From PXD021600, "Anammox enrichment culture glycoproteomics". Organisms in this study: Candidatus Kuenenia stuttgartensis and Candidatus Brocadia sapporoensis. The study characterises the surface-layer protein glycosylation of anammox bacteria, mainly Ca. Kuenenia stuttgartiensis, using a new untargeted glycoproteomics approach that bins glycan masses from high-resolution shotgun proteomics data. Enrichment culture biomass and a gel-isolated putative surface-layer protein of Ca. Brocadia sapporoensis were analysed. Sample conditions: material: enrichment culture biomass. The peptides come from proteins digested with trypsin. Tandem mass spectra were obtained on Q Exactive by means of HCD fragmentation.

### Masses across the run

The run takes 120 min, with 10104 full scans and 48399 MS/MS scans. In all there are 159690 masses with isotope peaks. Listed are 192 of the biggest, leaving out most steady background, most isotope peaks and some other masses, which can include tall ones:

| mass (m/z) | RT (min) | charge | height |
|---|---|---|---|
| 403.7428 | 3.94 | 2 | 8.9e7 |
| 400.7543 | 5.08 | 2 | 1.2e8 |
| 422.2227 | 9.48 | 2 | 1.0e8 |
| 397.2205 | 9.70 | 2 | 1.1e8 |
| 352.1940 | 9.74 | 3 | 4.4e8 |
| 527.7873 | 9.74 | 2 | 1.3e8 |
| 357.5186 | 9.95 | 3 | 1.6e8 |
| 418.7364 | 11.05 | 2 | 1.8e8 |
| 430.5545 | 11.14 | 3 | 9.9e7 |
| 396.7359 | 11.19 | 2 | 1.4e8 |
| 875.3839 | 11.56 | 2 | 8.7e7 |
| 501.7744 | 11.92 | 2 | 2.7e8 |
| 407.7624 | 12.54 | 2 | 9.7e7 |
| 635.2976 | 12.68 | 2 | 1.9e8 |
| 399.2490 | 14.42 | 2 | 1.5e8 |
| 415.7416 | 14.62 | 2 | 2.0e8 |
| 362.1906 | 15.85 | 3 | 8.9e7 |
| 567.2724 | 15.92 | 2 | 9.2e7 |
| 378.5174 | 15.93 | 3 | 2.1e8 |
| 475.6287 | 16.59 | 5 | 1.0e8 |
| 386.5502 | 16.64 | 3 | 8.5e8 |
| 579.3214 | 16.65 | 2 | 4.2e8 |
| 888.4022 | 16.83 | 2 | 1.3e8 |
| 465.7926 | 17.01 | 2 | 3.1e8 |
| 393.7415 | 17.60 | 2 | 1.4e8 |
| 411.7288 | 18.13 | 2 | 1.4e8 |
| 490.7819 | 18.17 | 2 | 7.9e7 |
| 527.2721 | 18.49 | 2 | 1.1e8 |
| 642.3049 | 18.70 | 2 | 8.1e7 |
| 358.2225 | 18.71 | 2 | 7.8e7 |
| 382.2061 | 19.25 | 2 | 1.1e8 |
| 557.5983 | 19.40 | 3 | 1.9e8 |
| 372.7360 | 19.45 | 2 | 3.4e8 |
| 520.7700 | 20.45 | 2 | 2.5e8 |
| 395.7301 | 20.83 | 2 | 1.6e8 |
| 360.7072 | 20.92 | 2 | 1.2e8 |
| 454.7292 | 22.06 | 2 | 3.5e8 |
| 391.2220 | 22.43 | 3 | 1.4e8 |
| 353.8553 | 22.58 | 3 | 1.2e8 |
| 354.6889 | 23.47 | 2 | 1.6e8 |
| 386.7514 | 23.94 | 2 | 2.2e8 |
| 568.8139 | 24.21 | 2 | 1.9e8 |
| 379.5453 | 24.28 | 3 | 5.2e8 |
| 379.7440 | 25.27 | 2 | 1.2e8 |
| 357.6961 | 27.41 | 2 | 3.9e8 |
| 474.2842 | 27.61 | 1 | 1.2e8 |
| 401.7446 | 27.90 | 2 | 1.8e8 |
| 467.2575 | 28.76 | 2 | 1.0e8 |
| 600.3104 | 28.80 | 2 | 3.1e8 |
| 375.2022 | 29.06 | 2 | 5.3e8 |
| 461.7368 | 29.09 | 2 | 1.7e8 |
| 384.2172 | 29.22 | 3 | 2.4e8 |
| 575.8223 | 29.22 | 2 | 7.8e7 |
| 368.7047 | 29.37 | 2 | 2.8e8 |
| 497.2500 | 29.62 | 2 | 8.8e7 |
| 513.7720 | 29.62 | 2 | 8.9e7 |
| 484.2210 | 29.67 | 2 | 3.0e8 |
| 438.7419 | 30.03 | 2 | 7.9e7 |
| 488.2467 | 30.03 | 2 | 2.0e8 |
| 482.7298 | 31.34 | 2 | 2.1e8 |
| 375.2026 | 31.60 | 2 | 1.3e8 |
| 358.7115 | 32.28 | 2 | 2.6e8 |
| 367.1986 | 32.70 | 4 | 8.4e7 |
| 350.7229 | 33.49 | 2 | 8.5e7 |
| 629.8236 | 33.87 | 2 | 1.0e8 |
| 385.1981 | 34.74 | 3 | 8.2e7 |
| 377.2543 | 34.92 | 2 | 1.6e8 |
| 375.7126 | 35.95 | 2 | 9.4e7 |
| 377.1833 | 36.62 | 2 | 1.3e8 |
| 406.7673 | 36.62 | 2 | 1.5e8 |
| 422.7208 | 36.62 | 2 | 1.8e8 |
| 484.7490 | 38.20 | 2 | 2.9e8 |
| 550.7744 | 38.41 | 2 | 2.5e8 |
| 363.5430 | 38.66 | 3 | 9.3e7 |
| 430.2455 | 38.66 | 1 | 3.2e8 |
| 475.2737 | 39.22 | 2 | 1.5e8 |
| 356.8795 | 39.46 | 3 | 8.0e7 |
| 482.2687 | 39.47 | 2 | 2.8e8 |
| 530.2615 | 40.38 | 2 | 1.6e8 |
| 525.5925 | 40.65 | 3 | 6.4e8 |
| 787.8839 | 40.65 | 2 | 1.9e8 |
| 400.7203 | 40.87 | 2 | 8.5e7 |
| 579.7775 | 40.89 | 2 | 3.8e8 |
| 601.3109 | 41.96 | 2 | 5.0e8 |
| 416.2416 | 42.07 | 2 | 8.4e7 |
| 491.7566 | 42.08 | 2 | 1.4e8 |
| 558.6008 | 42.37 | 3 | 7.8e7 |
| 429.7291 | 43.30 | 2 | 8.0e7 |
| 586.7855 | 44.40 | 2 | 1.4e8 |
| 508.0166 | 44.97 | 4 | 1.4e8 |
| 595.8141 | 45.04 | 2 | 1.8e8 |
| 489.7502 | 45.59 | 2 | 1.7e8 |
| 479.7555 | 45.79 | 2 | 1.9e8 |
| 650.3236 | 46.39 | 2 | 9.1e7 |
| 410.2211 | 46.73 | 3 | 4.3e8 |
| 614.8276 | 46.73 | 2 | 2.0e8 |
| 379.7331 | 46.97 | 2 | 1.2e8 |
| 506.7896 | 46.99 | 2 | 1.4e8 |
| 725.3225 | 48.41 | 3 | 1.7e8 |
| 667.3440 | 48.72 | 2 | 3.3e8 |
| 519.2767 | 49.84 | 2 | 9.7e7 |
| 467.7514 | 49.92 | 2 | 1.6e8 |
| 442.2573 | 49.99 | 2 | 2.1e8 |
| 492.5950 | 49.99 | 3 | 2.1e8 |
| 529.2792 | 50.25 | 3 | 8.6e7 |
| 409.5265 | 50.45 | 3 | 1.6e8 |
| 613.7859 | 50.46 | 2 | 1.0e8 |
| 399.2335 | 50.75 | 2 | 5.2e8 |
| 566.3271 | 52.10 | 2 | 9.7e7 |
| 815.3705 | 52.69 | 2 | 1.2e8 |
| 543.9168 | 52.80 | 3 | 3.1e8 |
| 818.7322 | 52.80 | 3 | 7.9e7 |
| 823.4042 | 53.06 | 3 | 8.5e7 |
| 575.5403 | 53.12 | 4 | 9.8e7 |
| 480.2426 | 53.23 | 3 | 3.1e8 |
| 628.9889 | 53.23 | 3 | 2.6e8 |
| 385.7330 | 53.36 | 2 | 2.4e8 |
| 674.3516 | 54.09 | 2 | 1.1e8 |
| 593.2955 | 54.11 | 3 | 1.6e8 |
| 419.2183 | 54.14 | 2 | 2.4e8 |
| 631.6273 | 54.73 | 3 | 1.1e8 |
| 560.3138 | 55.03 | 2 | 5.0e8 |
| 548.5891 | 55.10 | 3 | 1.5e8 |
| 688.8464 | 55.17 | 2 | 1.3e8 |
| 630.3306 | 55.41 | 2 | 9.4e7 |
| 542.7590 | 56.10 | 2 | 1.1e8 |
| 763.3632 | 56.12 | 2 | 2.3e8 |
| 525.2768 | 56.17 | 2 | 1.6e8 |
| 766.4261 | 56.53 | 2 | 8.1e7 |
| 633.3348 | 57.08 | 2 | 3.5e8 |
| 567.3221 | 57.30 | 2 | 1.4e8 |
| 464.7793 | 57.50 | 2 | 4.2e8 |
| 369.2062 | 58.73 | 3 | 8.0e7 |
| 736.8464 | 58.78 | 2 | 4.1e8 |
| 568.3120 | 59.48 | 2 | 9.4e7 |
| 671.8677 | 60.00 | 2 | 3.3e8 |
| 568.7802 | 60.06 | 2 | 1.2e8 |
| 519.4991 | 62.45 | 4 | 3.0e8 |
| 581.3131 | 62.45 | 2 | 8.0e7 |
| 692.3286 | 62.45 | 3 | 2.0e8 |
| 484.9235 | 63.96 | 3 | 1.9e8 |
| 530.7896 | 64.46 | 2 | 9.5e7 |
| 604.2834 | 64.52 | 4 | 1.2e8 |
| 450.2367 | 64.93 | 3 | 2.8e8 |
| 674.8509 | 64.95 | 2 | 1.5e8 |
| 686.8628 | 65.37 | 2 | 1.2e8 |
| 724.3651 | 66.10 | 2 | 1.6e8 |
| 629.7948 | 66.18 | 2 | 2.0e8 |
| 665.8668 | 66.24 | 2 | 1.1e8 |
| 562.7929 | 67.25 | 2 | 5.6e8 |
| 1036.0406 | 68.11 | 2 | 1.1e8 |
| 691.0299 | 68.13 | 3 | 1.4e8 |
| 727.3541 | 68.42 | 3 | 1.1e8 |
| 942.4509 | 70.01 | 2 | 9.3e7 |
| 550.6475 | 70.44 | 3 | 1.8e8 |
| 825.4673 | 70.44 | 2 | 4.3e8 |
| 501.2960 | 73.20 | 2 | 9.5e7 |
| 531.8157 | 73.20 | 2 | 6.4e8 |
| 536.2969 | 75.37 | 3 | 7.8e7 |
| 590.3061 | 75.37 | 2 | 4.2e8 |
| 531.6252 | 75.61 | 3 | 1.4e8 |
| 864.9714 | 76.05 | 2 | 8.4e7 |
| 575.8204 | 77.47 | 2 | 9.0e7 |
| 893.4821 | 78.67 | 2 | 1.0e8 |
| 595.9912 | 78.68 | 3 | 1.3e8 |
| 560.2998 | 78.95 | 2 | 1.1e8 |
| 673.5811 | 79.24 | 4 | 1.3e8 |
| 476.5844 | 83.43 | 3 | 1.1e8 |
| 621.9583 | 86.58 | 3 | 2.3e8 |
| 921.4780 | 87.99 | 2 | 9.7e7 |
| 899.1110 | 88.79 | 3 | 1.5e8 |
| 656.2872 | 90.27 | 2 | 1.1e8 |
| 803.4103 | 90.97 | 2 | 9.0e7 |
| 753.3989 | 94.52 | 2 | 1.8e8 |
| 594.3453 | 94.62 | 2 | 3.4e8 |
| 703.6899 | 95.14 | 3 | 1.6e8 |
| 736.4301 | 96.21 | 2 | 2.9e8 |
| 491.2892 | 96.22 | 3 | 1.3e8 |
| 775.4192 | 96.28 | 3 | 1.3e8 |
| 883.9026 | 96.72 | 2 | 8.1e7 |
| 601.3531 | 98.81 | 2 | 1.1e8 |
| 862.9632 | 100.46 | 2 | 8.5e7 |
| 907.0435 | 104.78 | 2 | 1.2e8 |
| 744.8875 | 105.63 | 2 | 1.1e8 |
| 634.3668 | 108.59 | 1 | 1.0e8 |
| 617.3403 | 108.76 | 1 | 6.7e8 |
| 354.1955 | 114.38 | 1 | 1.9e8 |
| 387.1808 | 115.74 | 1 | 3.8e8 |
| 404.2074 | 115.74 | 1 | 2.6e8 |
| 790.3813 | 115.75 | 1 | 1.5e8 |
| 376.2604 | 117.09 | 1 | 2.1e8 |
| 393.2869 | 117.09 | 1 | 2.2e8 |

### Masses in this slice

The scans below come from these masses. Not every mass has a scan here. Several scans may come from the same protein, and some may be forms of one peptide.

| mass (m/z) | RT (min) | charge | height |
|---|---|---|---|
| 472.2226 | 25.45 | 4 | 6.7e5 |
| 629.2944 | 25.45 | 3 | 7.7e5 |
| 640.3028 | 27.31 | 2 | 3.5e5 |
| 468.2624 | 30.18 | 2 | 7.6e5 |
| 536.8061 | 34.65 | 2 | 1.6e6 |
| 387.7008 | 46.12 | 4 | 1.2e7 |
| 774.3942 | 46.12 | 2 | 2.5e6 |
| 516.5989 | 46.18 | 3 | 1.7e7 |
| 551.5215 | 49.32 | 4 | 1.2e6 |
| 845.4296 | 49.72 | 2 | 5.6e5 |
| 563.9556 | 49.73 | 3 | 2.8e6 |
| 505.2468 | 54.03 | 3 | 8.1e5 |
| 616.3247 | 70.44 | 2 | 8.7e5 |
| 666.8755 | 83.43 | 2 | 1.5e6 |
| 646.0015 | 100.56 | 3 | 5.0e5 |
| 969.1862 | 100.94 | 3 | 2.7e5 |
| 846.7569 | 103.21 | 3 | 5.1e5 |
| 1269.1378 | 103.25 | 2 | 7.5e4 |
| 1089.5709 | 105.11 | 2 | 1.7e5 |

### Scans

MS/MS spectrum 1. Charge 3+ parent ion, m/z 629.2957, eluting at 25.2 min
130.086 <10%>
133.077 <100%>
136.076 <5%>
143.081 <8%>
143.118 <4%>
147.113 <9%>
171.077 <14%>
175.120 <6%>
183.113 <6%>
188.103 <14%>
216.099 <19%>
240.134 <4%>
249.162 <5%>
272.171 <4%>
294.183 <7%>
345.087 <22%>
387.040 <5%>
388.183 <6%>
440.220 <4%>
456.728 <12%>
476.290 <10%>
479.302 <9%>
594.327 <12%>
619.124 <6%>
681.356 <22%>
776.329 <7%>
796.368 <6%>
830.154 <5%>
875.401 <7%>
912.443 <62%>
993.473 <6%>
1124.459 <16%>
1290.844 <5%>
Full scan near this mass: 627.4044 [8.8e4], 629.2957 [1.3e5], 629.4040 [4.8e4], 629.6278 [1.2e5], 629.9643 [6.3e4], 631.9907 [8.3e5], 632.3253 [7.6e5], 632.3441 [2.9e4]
Assignments:
- 147.113: y1 +K
- 294.183: y2 +F
- 479.302: y4 +GK
- 594.327: y5 +N(+0.98)
- 681.356: y6 +S
- 796.368: y7 +D
- 216.099: b2 +NT
- 776.329: b7
- 875.401: b8 +V
- 130.086: y1-NH3
- 440.220: y8-H2O^2
- 993.473: y9-H2O
- 188.103: a2
- 388.183: SN(+0.98)GK internal
What it could be:
1) NTGMKDEVNTDSN(+0.98)GKFK, 98%
Source protein: Carboxypeptidase regulatory-like domain-containing protein (KSMBR1_3634, Q1Q0K9, Kuenenia stuttgartiensis)

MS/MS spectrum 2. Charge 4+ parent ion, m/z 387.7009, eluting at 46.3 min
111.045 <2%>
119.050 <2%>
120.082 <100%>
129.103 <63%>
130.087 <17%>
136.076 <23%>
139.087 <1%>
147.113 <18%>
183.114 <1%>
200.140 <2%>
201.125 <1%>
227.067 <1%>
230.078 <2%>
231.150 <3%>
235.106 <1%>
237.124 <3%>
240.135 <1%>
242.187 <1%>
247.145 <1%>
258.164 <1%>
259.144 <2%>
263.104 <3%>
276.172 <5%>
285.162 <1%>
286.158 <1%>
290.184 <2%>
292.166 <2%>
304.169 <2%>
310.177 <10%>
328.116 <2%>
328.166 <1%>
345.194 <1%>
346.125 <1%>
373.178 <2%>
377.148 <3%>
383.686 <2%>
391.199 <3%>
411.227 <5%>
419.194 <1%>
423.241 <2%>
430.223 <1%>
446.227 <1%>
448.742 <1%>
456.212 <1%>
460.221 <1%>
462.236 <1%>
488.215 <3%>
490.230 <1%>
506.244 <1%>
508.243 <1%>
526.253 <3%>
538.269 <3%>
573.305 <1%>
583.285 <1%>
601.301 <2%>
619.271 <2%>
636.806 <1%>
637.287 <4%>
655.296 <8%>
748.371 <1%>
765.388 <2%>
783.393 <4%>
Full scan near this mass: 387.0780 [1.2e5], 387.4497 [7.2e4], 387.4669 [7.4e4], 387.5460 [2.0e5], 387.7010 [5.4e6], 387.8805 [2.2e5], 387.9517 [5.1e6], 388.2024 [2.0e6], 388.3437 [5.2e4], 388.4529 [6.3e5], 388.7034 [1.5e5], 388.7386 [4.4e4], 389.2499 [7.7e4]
Assignments:
- 147.113: y1 +K
- 310.177: y2 +Y
- 411.227: y3 +T
- 526.253: y4 +D
- 655.296: y5 +E
- 783.393: y6 +K
- 448.742: y7^2 +L
- 636.806: y10^2 +FDN
- 276.172: b2 +FK
- 423.241: b3 +F
- 538.269: b4 +D
- 129.103: y1-H2O
- 130.087: y1-NH3
- 292.166: y2-H2O
- 508.243: y4-H2O
- 637.287: y5-H2O
- 383.686: y6-NH3^2
- 258.164: b2-H2O
- 259.144: b2-NH3
- 748.371: b6-NH3
- 230.078: DN internal
- 235.106: FD-CO internal
- 242.187: LK internal
- 263.104: FD internal
- 328.116: EDT-H2O internal
- 346.125: EDT internal
- 377.148: FDN internal
- 391.199: KFD internal
- 490.230: FDNL internal
- 120.082: immonium F
- 136.076: immonium Y
What it could be:
1) FKFDNLKEDTYK, 99%
Source protein: Carboxypeptidase regulatory-like domain-containing protein (KSMBR1_3634, Q1Q0K9, Kuenenia stuttgartiensis)

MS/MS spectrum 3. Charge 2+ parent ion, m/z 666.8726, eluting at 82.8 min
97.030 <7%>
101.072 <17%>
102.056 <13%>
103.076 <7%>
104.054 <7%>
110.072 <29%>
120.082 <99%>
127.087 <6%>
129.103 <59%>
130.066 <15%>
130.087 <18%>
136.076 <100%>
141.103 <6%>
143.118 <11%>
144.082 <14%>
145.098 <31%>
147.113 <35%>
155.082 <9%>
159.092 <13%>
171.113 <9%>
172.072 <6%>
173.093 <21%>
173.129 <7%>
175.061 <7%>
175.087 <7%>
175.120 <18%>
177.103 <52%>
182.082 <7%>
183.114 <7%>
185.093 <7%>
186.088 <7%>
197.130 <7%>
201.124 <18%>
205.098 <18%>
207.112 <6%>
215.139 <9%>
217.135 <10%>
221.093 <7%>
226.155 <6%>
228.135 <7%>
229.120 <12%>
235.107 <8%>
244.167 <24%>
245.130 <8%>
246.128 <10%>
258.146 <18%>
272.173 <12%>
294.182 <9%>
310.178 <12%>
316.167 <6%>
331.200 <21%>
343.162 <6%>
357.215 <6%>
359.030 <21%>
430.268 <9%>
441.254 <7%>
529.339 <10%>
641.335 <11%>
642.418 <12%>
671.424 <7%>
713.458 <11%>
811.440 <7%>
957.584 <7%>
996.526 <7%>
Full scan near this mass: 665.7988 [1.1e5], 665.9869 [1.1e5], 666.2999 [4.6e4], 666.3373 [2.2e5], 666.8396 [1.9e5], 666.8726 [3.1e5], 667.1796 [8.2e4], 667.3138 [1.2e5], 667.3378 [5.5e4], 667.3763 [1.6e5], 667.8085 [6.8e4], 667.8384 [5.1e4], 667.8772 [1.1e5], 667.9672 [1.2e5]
Assignments:
- 147.113: y1 +K
- 244.167: y2 +P
- 331.200: y3 +S
- 430.268: y4 +V
- 529.339: y5 +V
- 642.418: y6 +L
- 713.458: y7 +A
- 957.584: y9 +PF
- 205.098: b2 +GF
- 129.103: y1-H2O
- 130.087: y1-NH3
- 226.155: y2-H2O
- 177.103: a2
- 316.167: PFA internal
- 120.082: immonium F
What it could be:
1) GFNGPFALVVSPK, 99%
Source protein: Diheme-cytochrome-encapsulin shell fusion protein (enc, Q1Q6L7, Kuenenia stuttgartiensis)

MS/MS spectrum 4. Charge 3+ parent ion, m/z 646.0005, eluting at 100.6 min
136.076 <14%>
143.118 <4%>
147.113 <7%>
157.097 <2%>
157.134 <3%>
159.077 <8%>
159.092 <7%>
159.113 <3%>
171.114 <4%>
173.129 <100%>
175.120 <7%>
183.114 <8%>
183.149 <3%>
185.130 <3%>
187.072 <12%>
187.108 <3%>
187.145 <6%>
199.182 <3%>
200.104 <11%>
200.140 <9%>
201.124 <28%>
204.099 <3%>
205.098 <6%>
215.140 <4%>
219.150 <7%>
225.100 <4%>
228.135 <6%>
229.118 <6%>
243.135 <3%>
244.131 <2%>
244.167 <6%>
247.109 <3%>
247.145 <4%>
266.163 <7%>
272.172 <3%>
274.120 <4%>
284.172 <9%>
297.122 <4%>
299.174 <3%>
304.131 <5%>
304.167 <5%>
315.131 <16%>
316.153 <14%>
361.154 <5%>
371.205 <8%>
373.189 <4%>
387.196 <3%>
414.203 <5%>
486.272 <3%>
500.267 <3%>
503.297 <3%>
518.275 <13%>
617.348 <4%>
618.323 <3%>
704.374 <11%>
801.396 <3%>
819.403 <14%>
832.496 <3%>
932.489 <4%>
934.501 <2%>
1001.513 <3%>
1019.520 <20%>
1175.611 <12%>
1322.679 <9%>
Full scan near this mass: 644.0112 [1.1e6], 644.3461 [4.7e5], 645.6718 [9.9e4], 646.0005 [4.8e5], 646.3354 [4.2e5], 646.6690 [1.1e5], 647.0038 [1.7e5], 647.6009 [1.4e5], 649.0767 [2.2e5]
Assignments: no assignments
What it could be: not identified

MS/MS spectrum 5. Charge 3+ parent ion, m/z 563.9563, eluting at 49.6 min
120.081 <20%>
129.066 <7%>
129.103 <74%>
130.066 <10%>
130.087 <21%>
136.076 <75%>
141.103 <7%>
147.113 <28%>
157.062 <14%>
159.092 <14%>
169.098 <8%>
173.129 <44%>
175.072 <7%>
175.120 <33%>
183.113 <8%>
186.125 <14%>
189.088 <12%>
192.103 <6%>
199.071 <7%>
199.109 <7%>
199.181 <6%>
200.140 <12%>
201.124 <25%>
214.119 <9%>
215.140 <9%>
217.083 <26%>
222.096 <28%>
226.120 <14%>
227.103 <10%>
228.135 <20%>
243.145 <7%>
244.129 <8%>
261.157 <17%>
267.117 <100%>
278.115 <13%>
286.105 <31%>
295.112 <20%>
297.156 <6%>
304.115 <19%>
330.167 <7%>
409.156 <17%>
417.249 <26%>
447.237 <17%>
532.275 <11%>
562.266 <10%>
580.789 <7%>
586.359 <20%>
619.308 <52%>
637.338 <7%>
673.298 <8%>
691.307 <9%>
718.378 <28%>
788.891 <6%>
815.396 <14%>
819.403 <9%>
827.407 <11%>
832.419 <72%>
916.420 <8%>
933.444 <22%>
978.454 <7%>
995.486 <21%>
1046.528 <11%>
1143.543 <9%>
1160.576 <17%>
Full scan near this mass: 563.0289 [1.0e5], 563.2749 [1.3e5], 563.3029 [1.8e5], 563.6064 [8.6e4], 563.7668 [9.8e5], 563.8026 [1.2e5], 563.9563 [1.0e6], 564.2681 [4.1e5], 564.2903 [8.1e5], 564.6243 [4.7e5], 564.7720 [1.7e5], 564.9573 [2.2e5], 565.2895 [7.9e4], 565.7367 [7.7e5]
Assignments:
- 147.113: y1 +K
- 261.157: y2 +N
- 447.237: y3 +W
- 562.266: y4 +D
- 691.307: y5 +E
- 819.403: y6 +K
- 933.444: y7 +N
- 1046.528: y8 +I
- 1160.576: y9 +N
- 580.789: y9^2
- 637.338: y10^2 +I
- 788.891: y13^2 +SSE
- 201.124: b2 +IS
- 129.103: y1-H2O
- 130.087: y1-NH3
- 243.145: y2-H2O
- 244.129: y2-NH3
- 673.298: y5-H2O
- 916.420: y7-NH3
- 1143.543: y9-NH3
- 183.113: b2-H2O
- 173.129: a2
- 286.105: SSE-H2O internal
- 304.115: SSE internal
- 330.167: SEI internal
- 159.092: immonium W
What it could be:
1) ISSEININKEDWNK, 99%
Source protein: Diheme-cytochrome-encapsulin shell fusion protein (enc, Q1Q6L7, Kuenenia stuttgartiensis)

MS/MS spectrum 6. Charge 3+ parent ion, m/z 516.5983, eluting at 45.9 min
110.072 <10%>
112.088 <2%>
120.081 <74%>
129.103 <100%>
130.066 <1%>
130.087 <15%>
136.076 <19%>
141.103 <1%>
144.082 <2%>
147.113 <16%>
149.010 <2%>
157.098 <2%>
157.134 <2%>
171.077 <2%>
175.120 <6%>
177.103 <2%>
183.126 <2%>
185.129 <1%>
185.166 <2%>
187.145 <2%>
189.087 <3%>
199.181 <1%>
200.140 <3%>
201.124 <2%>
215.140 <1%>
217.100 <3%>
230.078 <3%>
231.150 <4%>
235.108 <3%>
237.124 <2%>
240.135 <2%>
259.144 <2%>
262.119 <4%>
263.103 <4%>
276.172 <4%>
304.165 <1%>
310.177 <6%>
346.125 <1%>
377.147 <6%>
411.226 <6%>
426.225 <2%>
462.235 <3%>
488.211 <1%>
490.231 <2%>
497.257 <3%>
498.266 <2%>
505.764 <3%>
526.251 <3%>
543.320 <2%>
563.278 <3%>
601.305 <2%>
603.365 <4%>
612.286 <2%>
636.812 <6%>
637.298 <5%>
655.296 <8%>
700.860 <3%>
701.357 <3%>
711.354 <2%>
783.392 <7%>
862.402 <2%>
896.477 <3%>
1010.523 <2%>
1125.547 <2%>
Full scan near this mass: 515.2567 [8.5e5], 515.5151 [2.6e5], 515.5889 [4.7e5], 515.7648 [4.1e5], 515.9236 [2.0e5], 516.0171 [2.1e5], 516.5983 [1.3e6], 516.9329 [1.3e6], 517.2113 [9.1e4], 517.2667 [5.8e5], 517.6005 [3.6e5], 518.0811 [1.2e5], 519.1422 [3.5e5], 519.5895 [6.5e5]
Same neutral mass as scan 2, in a different charge state and at about the same time. Recurring here: that scan's b2, y1, y2, y3, y4, y5, y6 and y10^2.
Assignments:
- 147.113: y1 +K
- 310.177: y2 +Y
- 411.226: y3 +T
- 526.251: y4 +D
- 655.296: y5 +E
- 783.392: y6 +K
- 896.477: y7 +L
- 1010.523: y8 +N
- 505.764: y8^2
- 1125.547: y9 +D
- 563.278: y9^2
- 636.812: y10^2 +F
- 700.860: y11^2 +K
- 276.172: b2 +FK
- 129.103: y1-H2O
- 130.087: y1-NH3
- 259.144: b2-NH3
- 230.078: DN internal
- 235.108: FD-CO internal
- 263.103: FD internal
- 346.125: EDT internal
- 377.147: FDN internal
- 490.231: FDNL internal
- 120.081: immonium F
- 136.076: immonium Y
- 701.357: y11^2+i
What it could be:
1) FKFDNLKEDTYK, 99%
Source protein: Carboxypeptidase regulatory-like domain-containing protein (KSMBR1_3634, Q1Q0K9, Kuenenia stuttgartiensis)
Probable second peptide in the scan: FNNC(+57.02)LAIVDAHNR [z=3] - y1 175.120, b2 262.119, y3 426.225, y4 497.257, y5 612.286, y6 711.354

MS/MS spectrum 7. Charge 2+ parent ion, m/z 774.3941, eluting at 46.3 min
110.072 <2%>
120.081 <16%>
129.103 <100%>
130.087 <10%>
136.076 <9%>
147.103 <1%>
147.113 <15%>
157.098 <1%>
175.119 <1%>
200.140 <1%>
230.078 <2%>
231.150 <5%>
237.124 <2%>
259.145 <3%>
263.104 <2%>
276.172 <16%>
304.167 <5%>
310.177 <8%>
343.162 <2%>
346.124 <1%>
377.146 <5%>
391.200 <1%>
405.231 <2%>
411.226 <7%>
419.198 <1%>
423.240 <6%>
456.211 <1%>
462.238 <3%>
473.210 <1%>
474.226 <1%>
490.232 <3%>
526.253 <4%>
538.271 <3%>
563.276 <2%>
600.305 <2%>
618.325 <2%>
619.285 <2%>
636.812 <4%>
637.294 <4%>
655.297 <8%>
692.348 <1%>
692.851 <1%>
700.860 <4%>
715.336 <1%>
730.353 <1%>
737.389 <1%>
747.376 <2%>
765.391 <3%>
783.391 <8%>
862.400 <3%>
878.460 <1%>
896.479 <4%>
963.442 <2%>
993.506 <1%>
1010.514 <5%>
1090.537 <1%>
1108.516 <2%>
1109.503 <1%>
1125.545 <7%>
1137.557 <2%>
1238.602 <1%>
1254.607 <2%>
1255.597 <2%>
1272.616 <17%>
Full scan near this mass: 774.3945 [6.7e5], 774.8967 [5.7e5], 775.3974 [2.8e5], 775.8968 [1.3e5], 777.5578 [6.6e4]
Same neutral mass as scan 6, at another charge and at about the same time. Shared peaks include that scan's y5, y6, y7, y8, y9, y9^2, y10^2 and y11^2.
Assignments:
- 147.113: y1 +K
- 310.177: y2 +Y
- 411.226: y3 +T
- 526.253: y4 +D
- 655.297: y5 +E
- 783.391: y6 +K
- 896.479: y7 +L
- 1010.514: y8 +N
- 1125.545: y9 +D
- 563.276: y9^2
- 1272.616: y10 +F
- 636.812: y10^2
- 700.860: y11^2 +K
- 276.172: b2 +FK
- 423.240: b3 +F
- 538.271: b4 +D
- 765.391: b6 +NL
- 1137.557: b9 +KED
- 1238.602: b10 +T
- 129.103: y1-H2O
- 130.087: y1-NH3
- 878.460: y7-H2O
- 1108.516: y9-NH3
- 1254.607: y10-H2O
- 1255.597: y10-NH3
- 692.348: y11-NH3^2
- 259.145: b2-NH3
- 405.231: b3-H2O
- 230.078: DN internal
- 263.104: FD internal
- 343.162: DNL internal
- 346.124: EDT internal
- 377.146: FDN internal
- 391.200: KFD internal
- 490.232: FDNL internal
- 120.081: immonium F
- 136.076: immonium Y
- 692.851: y11-NH3^2+i
What it could be:
1) FKFDNLKEDTYK, 99%
Source protein: Carboxypeptidase regulatory-like domain-containing protein (KSMBR1_3634, Q1Q0K9, Kuenenia stuttgartiensis)

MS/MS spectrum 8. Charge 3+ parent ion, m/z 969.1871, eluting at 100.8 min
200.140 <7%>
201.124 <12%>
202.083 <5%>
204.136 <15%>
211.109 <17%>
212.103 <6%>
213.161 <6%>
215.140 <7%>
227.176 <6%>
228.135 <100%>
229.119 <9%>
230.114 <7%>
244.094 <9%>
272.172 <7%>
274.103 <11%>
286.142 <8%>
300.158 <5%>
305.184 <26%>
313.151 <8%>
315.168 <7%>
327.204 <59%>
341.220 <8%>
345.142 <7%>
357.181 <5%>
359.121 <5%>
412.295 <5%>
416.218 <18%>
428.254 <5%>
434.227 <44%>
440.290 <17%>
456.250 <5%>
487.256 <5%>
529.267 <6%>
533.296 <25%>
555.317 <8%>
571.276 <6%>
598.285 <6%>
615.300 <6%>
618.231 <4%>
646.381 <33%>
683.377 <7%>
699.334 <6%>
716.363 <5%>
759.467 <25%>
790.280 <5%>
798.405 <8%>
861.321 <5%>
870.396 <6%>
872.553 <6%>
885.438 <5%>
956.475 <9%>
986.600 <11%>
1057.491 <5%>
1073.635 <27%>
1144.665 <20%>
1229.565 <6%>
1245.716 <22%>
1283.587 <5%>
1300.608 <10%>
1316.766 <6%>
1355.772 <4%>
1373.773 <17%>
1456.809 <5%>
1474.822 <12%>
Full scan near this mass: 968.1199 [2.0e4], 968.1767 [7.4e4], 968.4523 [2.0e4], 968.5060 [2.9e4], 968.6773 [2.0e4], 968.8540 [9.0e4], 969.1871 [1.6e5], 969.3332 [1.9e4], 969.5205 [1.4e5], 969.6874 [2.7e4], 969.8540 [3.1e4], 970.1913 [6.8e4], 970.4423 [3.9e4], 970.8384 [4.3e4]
Assignments: no assignments
What it could be: unidentified

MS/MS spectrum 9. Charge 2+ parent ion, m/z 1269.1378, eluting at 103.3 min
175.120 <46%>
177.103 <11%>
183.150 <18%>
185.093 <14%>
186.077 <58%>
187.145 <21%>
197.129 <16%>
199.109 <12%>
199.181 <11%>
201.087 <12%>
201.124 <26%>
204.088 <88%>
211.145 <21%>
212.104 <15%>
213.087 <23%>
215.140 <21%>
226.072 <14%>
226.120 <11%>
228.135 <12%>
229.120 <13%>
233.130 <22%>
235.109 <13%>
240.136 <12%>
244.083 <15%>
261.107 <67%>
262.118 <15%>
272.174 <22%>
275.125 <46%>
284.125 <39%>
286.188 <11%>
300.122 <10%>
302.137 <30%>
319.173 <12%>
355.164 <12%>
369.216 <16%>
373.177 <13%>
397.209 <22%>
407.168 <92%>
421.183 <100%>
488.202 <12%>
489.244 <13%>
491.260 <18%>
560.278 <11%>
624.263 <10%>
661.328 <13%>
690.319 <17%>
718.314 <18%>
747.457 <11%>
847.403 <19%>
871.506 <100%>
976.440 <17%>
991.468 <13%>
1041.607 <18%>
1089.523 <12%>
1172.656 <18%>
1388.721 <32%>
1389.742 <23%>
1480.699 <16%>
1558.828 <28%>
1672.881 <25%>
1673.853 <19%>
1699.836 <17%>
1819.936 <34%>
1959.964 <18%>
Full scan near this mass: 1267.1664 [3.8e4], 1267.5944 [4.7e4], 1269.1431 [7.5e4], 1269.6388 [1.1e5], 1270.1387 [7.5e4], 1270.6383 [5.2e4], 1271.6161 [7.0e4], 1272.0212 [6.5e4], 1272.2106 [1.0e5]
Assignments:
- 175.120: y1 +R
- 319.173: y3 +SG
- 491.260: y5 +TA
- 871.506: y9
- 1041.607: y11 +GI
- 1172.656: y12 +M
- 1388.721: y14 +SE
- 1558.828: y16 +GL
- 1672.881: y17 +N
- 1819.936: y18 +F
- 373.177: b3 +KED
- 488.202: b4 +D
- 718.314: b6 +MV
- 240.136: b2-H2O
- 355.164: b3-H2O
- 690.319: a6
What it could be:
1) KEDDMVFNGLSEMGIPGLLTASGR, 90%
Source protein: Diheme-cytochrome-encapsulin shell fusion protein (enc, Q1Q6L7, Kuenenia stuttgartiensis)

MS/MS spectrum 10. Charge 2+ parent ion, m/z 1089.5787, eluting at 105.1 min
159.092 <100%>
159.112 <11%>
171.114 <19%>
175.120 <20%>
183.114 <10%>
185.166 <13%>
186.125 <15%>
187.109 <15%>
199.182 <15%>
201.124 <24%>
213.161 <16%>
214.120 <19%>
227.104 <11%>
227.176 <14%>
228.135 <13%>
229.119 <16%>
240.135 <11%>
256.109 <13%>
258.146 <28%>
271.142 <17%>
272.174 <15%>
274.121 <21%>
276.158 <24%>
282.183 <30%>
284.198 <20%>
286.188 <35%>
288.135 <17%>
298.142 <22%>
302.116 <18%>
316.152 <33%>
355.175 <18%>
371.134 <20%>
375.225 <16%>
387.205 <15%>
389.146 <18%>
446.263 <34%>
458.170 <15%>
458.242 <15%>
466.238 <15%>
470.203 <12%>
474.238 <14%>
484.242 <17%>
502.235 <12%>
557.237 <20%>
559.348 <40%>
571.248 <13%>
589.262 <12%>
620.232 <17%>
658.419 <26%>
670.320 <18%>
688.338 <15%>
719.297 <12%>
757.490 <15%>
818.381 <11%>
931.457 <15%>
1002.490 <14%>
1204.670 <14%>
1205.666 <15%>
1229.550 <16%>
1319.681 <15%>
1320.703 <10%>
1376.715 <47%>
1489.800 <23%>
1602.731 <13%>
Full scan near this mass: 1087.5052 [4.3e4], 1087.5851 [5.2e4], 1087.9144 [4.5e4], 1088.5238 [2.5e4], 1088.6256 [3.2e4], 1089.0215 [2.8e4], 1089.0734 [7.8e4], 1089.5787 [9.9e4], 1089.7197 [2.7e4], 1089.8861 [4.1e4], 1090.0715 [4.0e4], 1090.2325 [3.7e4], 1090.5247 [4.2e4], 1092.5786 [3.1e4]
Assignments:
- 276.158: y2 +EK
- 375.225: y3 +V
- 446.263: y4 +A
- 559.348: y5 +L
- 658.419: y6 +V
- 757.490: y7 +V
- 1204.670: y11
- 1319.681: y12 +N(+0.98)
- 1376.715: y13 +G
- 1489.800: y14 +I
- 201.124: b2 +LS
- 316.152: b3 +D
- 502.235: b4 +W
- 589.262: b5 +S
- 688.338: b6 +V
- 258.146: y2-H2O
- 183.114: b2-H2O
- 298.142: b3-H2O
- 571.248: b5-H2O
- 670.320: b6-H2O
- 474.238: a4
- 171.114: IG internal
- 185.166: VI-CO internal
- 187.109: SV internal
- 213.161: VI internal
- 229.119: VE internal
- 256.109: WS-H2O internal
- 274.121: WS internal
- 284.198: VLA internal
- 302.116: DW internal
- 371.134: SDW-H2O internal
- 389.146: SDW internal
- 159.092: immonium W
- 1205.666: y11+i
What it could be:
1) LSDWSVIGN(+0.98)GFQDVVLAVEK with an M+1 precursor, 90%
Source protein: Diheme-cytochrome-encapsulin shell fusion protein (enc, Q1Q6L7, Kuenenia stuttgartiensis)

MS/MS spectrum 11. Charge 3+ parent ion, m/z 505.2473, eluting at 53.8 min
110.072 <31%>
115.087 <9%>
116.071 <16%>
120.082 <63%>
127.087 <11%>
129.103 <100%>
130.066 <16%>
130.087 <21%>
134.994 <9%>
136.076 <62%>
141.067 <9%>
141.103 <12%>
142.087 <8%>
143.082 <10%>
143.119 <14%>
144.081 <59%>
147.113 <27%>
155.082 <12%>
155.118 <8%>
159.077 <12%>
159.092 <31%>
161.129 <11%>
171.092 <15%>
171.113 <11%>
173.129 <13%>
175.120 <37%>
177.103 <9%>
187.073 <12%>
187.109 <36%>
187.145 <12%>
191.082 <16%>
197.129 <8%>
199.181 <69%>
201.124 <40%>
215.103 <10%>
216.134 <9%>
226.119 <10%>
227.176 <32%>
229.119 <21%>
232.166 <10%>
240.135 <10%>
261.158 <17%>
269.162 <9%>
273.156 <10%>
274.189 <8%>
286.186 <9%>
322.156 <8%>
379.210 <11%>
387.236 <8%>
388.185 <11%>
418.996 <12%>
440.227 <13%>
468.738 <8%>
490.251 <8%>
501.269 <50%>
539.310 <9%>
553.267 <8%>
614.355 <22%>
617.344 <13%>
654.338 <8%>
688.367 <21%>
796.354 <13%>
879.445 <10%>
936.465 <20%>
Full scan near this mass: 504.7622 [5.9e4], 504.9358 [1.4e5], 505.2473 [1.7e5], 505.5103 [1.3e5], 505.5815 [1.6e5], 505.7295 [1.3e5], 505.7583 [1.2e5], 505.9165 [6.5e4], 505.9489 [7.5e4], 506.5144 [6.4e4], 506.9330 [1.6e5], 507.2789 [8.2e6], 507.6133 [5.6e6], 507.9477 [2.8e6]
Assignments:
- 175.120: y1 +R
- 539.310: y4 +LNH
- 654.338: y5 +D
- 879.445: y7 +PQ
- 440.227: y7^2
- 936.465: y8 +G
- 468.738: y8^2
- 229.119: b2 +VE
- 553.267: y9-NH3^2
- 201.124: a2
- 110.072: immonium H
- 136.076: immonium Y
- 159.092: immonium W
What it could be:
1) VEYWGPQDLNHR, 99%
Source protein: Diheme-cytochrome-encapsulin shell fusion protein (enc, Q1Q6L7, Kuenenia stuttgartiensis)

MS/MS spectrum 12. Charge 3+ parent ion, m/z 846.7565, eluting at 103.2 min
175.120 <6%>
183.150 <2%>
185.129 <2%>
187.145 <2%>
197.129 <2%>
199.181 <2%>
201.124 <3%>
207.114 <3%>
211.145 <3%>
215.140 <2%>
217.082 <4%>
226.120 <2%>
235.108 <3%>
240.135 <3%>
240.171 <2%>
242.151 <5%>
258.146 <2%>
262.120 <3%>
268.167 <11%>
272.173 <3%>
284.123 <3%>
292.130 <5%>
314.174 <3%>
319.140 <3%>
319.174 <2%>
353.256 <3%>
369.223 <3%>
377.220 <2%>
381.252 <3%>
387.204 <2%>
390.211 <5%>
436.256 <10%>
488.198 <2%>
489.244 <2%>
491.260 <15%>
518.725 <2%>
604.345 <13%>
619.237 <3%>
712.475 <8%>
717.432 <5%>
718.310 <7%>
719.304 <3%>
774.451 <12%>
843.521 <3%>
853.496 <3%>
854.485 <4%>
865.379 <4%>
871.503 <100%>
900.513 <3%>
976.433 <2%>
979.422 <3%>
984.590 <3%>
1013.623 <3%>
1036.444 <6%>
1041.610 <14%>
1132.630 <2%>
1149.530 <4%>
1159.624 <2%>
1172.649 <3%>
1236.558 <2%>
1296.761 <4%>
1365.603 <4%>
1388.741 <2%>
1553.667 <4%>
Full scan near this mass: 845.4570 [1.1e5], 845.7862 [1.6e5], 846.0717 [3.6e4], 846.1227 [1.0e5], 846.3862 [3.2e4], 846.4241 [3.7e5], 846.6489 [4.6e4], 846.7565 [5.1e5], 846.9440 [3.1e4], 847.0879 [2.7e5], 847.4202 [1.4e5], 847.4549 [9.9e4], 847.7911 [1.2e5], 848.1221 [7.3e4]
Assignments:
- 175.120: y1 +R
- 319.174: y3 +SG
- 390.211: y4 +A
- 491.260: y5 +T
- 604.345: y6 +L
- 717.432: y7 +L
- 774.451: y8 +G
- 871.503: y9 +P
- 436.256: y9^2
- 984.590: y10 +I
- 1041.610: y11 +G
- 1172.649: y12 +M
- 258.146: b2 +KE
- 488.198: b4 +DD
- 619.237: b5 +M
- 718.310: b6 +V
- 865.379: b7 +F
- 979.422: b8 +N
- 1036.444: b9 +G
- 518.725: b9^2
- 1149.530: b10 +L
- 1236.558: b11 +S
- 1365.603: b12 +E
- 1553.667: b14 +MG
- 853.496: y9-H2O
- 240.135: b2-H2O
- 183.150: IP-CO internal
- 187.145: LT-CO internal
- 197.129: LT-H2O internal
- 201.124: LS internal
- 211.145: IP internal
- 215.140: LT internal
- 217.082: SE internal
- 262.120: FN internal
- 268.167: GIP internal
- 319.140: FNG internal
- 381.252: IPGL internal
What it could be:
1) KEDDMVFNGLSEMGIPGLLTASGR with an M+1 precursor, 99%
Source protein: Diheme-cytochrome-encapsulin shell fusion protein (enc, Q1Q6L7, Kuenenia stuttgartiensis)

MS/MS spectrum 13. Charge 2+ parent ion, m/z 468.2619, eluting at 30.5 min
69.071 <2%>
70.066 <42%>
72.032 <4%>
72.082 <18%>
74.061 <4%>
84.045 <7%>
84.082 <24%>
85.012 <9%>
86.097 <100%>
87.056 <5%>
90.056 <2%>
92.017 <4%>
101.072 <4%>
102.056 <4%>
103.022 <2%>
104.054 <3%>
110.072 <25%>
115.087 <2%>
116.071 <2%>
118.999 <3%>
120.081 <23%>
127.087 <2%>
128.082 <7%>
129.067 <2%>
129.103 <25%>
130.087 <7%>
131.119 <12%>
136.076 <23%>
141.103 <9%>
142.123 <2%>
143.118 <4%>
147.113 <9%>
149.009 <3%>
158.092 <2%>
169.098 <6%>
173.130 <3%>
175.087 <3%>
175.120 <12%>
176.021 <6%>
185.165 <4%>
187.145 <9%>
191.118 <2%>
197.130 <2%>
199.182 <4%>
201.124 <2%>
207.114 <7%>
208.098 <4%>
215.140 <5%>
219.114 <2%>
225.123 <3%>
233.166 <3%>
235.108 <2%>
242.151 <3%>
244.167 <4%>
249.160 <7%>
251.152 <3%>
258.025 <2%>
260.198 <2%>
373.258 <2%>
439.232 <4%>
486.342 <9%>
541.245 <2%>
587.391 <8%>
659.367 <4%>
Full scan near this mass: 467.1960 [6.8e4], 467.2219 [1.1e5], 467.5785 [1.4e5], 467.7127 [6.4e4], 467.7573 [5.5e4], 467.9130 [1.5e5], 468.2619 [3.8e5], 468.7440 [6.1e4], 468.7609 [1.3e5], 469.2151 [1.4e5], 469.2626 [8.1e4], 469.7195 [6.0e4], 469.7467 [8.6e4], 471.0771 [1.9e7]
Assignments:
- 175.120: y1 +R
- 659.367: y5
- 158.092: y1-NH3
- 249.160: a2
- 86.097: immonium L/I
- 110.072: immonium H
- 136.076: immonium Y
What it could be:
1) LYAYLHR, 80%
Source protein: Diheme-cytochrome-encapsulin shell fusion protein (enc, Q1Q6L7, Kuenenia stuttgartiensis), if the peptide is right

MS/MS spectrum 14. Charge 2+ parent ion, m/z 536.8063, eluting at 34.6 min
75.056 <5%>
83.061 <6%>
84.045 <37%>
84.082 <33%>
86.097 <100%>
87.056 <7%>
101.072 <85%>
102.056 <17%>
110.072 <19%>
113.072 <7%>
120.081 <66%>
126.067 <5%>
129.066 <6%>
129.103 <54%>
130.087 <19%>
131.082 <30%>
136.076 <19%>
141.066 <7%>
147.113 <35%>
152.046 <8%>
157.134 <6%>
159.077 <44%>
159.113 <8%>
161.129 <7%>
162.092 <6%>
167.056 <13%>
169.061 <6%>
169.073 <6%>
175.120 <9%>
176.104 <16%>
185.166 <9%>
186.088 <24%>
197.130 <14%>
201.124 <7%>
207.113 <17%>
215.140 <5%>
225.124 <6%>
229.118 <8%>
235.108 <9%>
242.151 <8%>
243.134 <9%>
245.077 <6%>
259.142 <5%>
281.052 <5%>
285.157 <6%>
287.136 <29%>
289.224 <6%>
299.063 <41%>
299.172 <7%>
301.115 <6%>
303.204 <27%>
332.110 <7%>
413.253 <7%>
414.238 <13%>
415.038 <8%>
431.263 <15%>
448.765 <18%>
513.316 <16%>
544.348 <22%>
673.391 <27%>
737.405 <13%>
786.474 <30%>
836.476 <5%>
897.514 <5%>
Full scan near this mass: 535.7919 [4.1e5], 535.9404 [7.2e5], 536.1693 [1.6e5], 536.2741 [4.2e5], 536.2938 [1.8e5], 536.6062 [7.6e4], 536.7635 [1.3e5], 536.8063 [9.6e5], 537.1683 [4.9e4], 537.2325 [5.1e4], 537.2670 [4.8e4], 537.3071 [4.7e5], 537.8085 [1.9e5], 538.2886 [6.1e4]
Assignments:
- 147.113: y1 +K
- 303.204: y3 +GV
- 431.263: y4 +Q
- 544.348: y5 +I
- 673.391: y6 +E
- 786.474: y7 +L
- 159.077: b2 +TG
- 287.136: b3 +Q
- 129.103: y1-H2O
- 130.087: y1-NH3
- 413.253: y4-H2O
- 414.238: y4-NH3
- 897.514: y8-NH3
- 448.765: y8-H2O^2
- 141.066: b2-H2O
- 131.082: a2
- 259.142: a3
- 285.157: QGV internal
- 299.172: GQL internal
- 84.045: immonium E-H2O
- 84.082: immonium K-NH3
- 86.097: immonium L/I
- 101.072: immonium Q
- 102.056: immonium E
What it could be:
1) TGQLEIQGVK, 99%
Source protein: Diheme-cytochrome-encapsulin shell fusion protein (enc, Q1Q6L7, Kuenenia stuttgartiensis)

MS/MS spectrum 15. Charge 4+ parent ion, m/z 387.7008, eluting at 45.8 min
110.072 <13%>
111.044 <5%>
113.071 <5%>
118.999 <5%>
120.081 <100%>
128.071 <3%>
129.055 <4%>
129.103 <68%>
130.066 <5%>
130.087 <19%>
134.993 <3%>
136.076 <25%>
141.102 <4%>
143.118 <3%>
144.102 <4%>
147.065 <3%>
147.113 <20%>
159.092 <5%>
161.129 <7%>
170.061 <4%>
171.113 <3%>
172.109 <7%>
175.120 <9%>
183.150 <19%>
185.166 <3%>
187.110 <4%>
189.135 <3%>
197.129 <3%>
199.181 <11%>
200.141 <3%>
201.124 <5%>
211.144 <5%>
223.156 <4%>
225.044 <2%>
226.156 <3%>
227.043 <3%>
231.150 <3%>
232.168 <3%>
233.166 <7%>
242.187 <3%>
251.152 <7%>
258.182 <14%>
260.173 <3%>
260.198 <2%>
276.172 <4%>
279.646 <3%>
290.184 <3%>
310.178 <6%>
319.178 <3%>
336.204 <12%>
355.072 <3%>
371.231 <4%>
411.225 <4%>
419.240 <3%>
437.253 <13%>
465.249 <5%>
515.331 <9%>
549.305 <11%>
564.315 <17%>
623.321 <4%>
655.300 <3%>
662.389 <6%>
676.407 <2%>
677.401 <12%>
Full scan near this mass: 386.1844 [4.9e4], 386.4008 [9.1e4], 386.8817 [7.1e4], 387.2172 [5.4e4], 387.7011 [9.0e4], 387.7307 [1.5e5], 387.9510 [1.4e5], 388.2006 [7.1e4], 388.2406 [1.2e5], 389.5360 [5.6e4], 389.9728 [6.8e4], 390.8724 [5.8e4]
Same precursor as scan 2 and at about the same time. Recurring here: that scan's b2, y1, y2, y3 and y5.
Assignments:
- 147.113: y1 +K
- 310.178: y2 +Y
- 411.225: y3 +T
- 655.300: y5 +ED
- 276.172: b2 +FK
- 129.103: y1-H2O
- 130.087: y1-NH3
- 371.231: LKE internal
- 120.081: immonium F
- 136.076: immonium Y
What it could be:
1) FKFDNLKEDTYK, 90%
Source protein: Carboxypeptidase regulatory-like domain-containing protein (KSMBR1_3634, Q1Q0K9, Kuenenia stuttgartiensis)

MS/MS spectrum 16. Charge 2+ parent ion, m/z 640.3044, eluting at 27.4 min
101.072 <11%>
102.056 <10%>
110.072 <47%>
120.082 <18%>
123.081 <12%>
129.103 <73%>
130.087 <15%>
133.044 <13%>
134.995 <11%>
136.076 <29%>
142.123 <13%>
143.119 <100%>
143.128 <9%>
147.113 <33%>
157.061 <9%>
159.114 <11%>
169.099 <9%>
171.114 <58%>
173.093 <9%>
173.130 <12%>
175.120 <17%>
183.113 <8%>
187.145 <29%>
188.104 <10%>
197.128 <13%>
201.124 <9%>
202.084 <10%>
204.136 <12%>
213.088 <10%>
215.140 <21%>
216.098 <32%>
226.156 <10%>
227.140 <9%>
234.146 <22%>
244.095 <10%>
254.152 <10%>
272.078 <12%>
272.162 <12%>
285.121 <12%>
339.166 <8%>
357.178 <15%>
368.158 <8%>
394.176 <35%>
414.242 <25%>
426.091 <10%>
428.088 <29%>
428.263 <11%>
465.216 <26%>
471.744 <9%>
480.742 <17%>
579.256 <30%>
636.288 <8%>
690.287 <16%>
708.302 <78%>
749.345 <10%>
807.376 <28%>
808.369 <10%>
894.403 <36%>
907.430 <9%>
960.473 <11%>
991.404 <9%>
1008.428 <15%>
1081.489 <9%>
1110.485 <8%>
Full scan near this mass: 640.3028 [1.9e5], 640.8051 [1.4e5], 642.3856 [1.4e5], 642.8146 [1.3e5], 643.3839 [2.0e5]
Assignments:
- 147.113: y1 +K
- 234.146: y2 +S
- 394.176: y3 +C(+57.02)
- 465.216: y4 +A
- 579.256: y5 +N
- 708.302: y6 +E
- 807.376: y7 +V
- 894.403: y8 +S
- 171.114: b2 +GL
- 272.162: b3 +T
- 129.103: y1-H2O
- 130.087: y1-NH3
- 690.287: y6-H2O
- 254.152: b3-H2O
- 143.119: a2
- 187.145: LT-CO internal
- 188.104: TN-CO internal
- 197.128: LT-H2O internal
- 202.084: NS internal
- 215.140: LT internal
- 216.098: TN internal
- 244.095: EN internal
- 102.056: immonium E
- 133.044: immonium C(cam)
What it could be:
1) GLTNSVENAC(+57.02)SK, 99%
Source protein: Carboxypeptidase regulatory-like domain-containing protein (KSMBR1_3634, Q1Q0K9, Kuenenia stuttgartiensis)

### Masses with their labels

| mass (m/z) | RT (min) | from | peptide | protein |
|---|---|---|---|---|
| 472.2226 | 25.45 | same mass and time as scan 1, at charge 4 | NTGMKDEVNTDSN(+0.98)GKFK | Carboxypeptidase regulatory-like domain-containing protein (Q1Q0K9) |
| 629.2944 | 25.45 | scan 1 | NTGMKDEVNTDSN(+0.98)GKFK | Carboxypeptidase regulatory-like domain-containing protein (Q1Q0K9) |
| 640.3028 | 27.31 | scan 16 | GLTNSVENAC(+57.02)SK | Carboxypeptidase regulatory-like domain-containing protein (Q1Q0K9) |
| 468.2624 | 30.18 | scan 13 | LYAYLHR (uncertain) | enc, if the peptide is right |
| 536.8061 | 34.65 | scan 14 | TGQLEIQGVK | enc |
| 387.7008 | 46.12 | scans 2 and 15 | FKFDNLKEDTYK | Carboxypeptidase regulatory-like domain-containing protein (Q1Q0K9) |
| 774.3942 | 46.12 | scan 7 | FKFDNLKEDTYK | Carboxypeptidase regulatory-like domain-containing protein (Q1Q0K9) |
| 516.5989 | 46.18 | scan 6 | FKFDNLKEDTYK | Carboxypeptidase regulatory-like domain-containing protein (Q1Q0K9) |
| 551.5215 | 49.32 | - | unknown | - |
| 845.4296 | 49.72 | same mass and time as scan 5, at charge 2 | ISSEININKEDWNK | enc |
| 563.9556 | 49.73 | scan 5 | ISSEININKEDWNK | enc |
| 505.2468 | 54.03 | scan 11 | VEYWGPQDLNHR | enc |
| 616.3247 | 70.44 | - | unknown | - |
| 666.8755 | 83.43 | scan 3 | GFNGPFALVVSPK | enc |
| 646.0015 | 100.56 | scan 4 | unknown | - |
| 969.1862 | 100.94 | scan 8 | unknown | - |
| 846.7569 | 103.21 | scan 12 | KEDDMVFNGLSEMGIPGLLTASGR with an M+1 precursor | enc |
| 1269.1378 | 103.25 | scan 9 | KEDDMVFNGLSEMGIPGLLTASGR | enc |
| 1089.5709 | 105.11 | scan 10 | LSDWSVIGN(+0.98)GFQDVVLAVEK with an M+1 precursor | enc |

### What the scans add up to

- Scans 1, 2, 6, 7, 15 and 16: 3 peptides of Carboxypeptidase regulatory-like domain-containing protein (KSMBR1_3634, Q1Q0K9, Kuenenia stuttgartiensis). These scans cover residues 33-44 and 74-100 of its 135 residues.
- Scans 3, 5, 9, 10, 11, 12 and 14: 6 peptides of Diheme-cytochrome-encapsulin shell fusion protein (enc, Q1Q6L7, Kuenenia stuttgartiensis). These scans cover residues 91-104, 208-231, 236-255, 260-272, 284-293 and 331-342 of its 363 residues. Scan 13 may belong here too.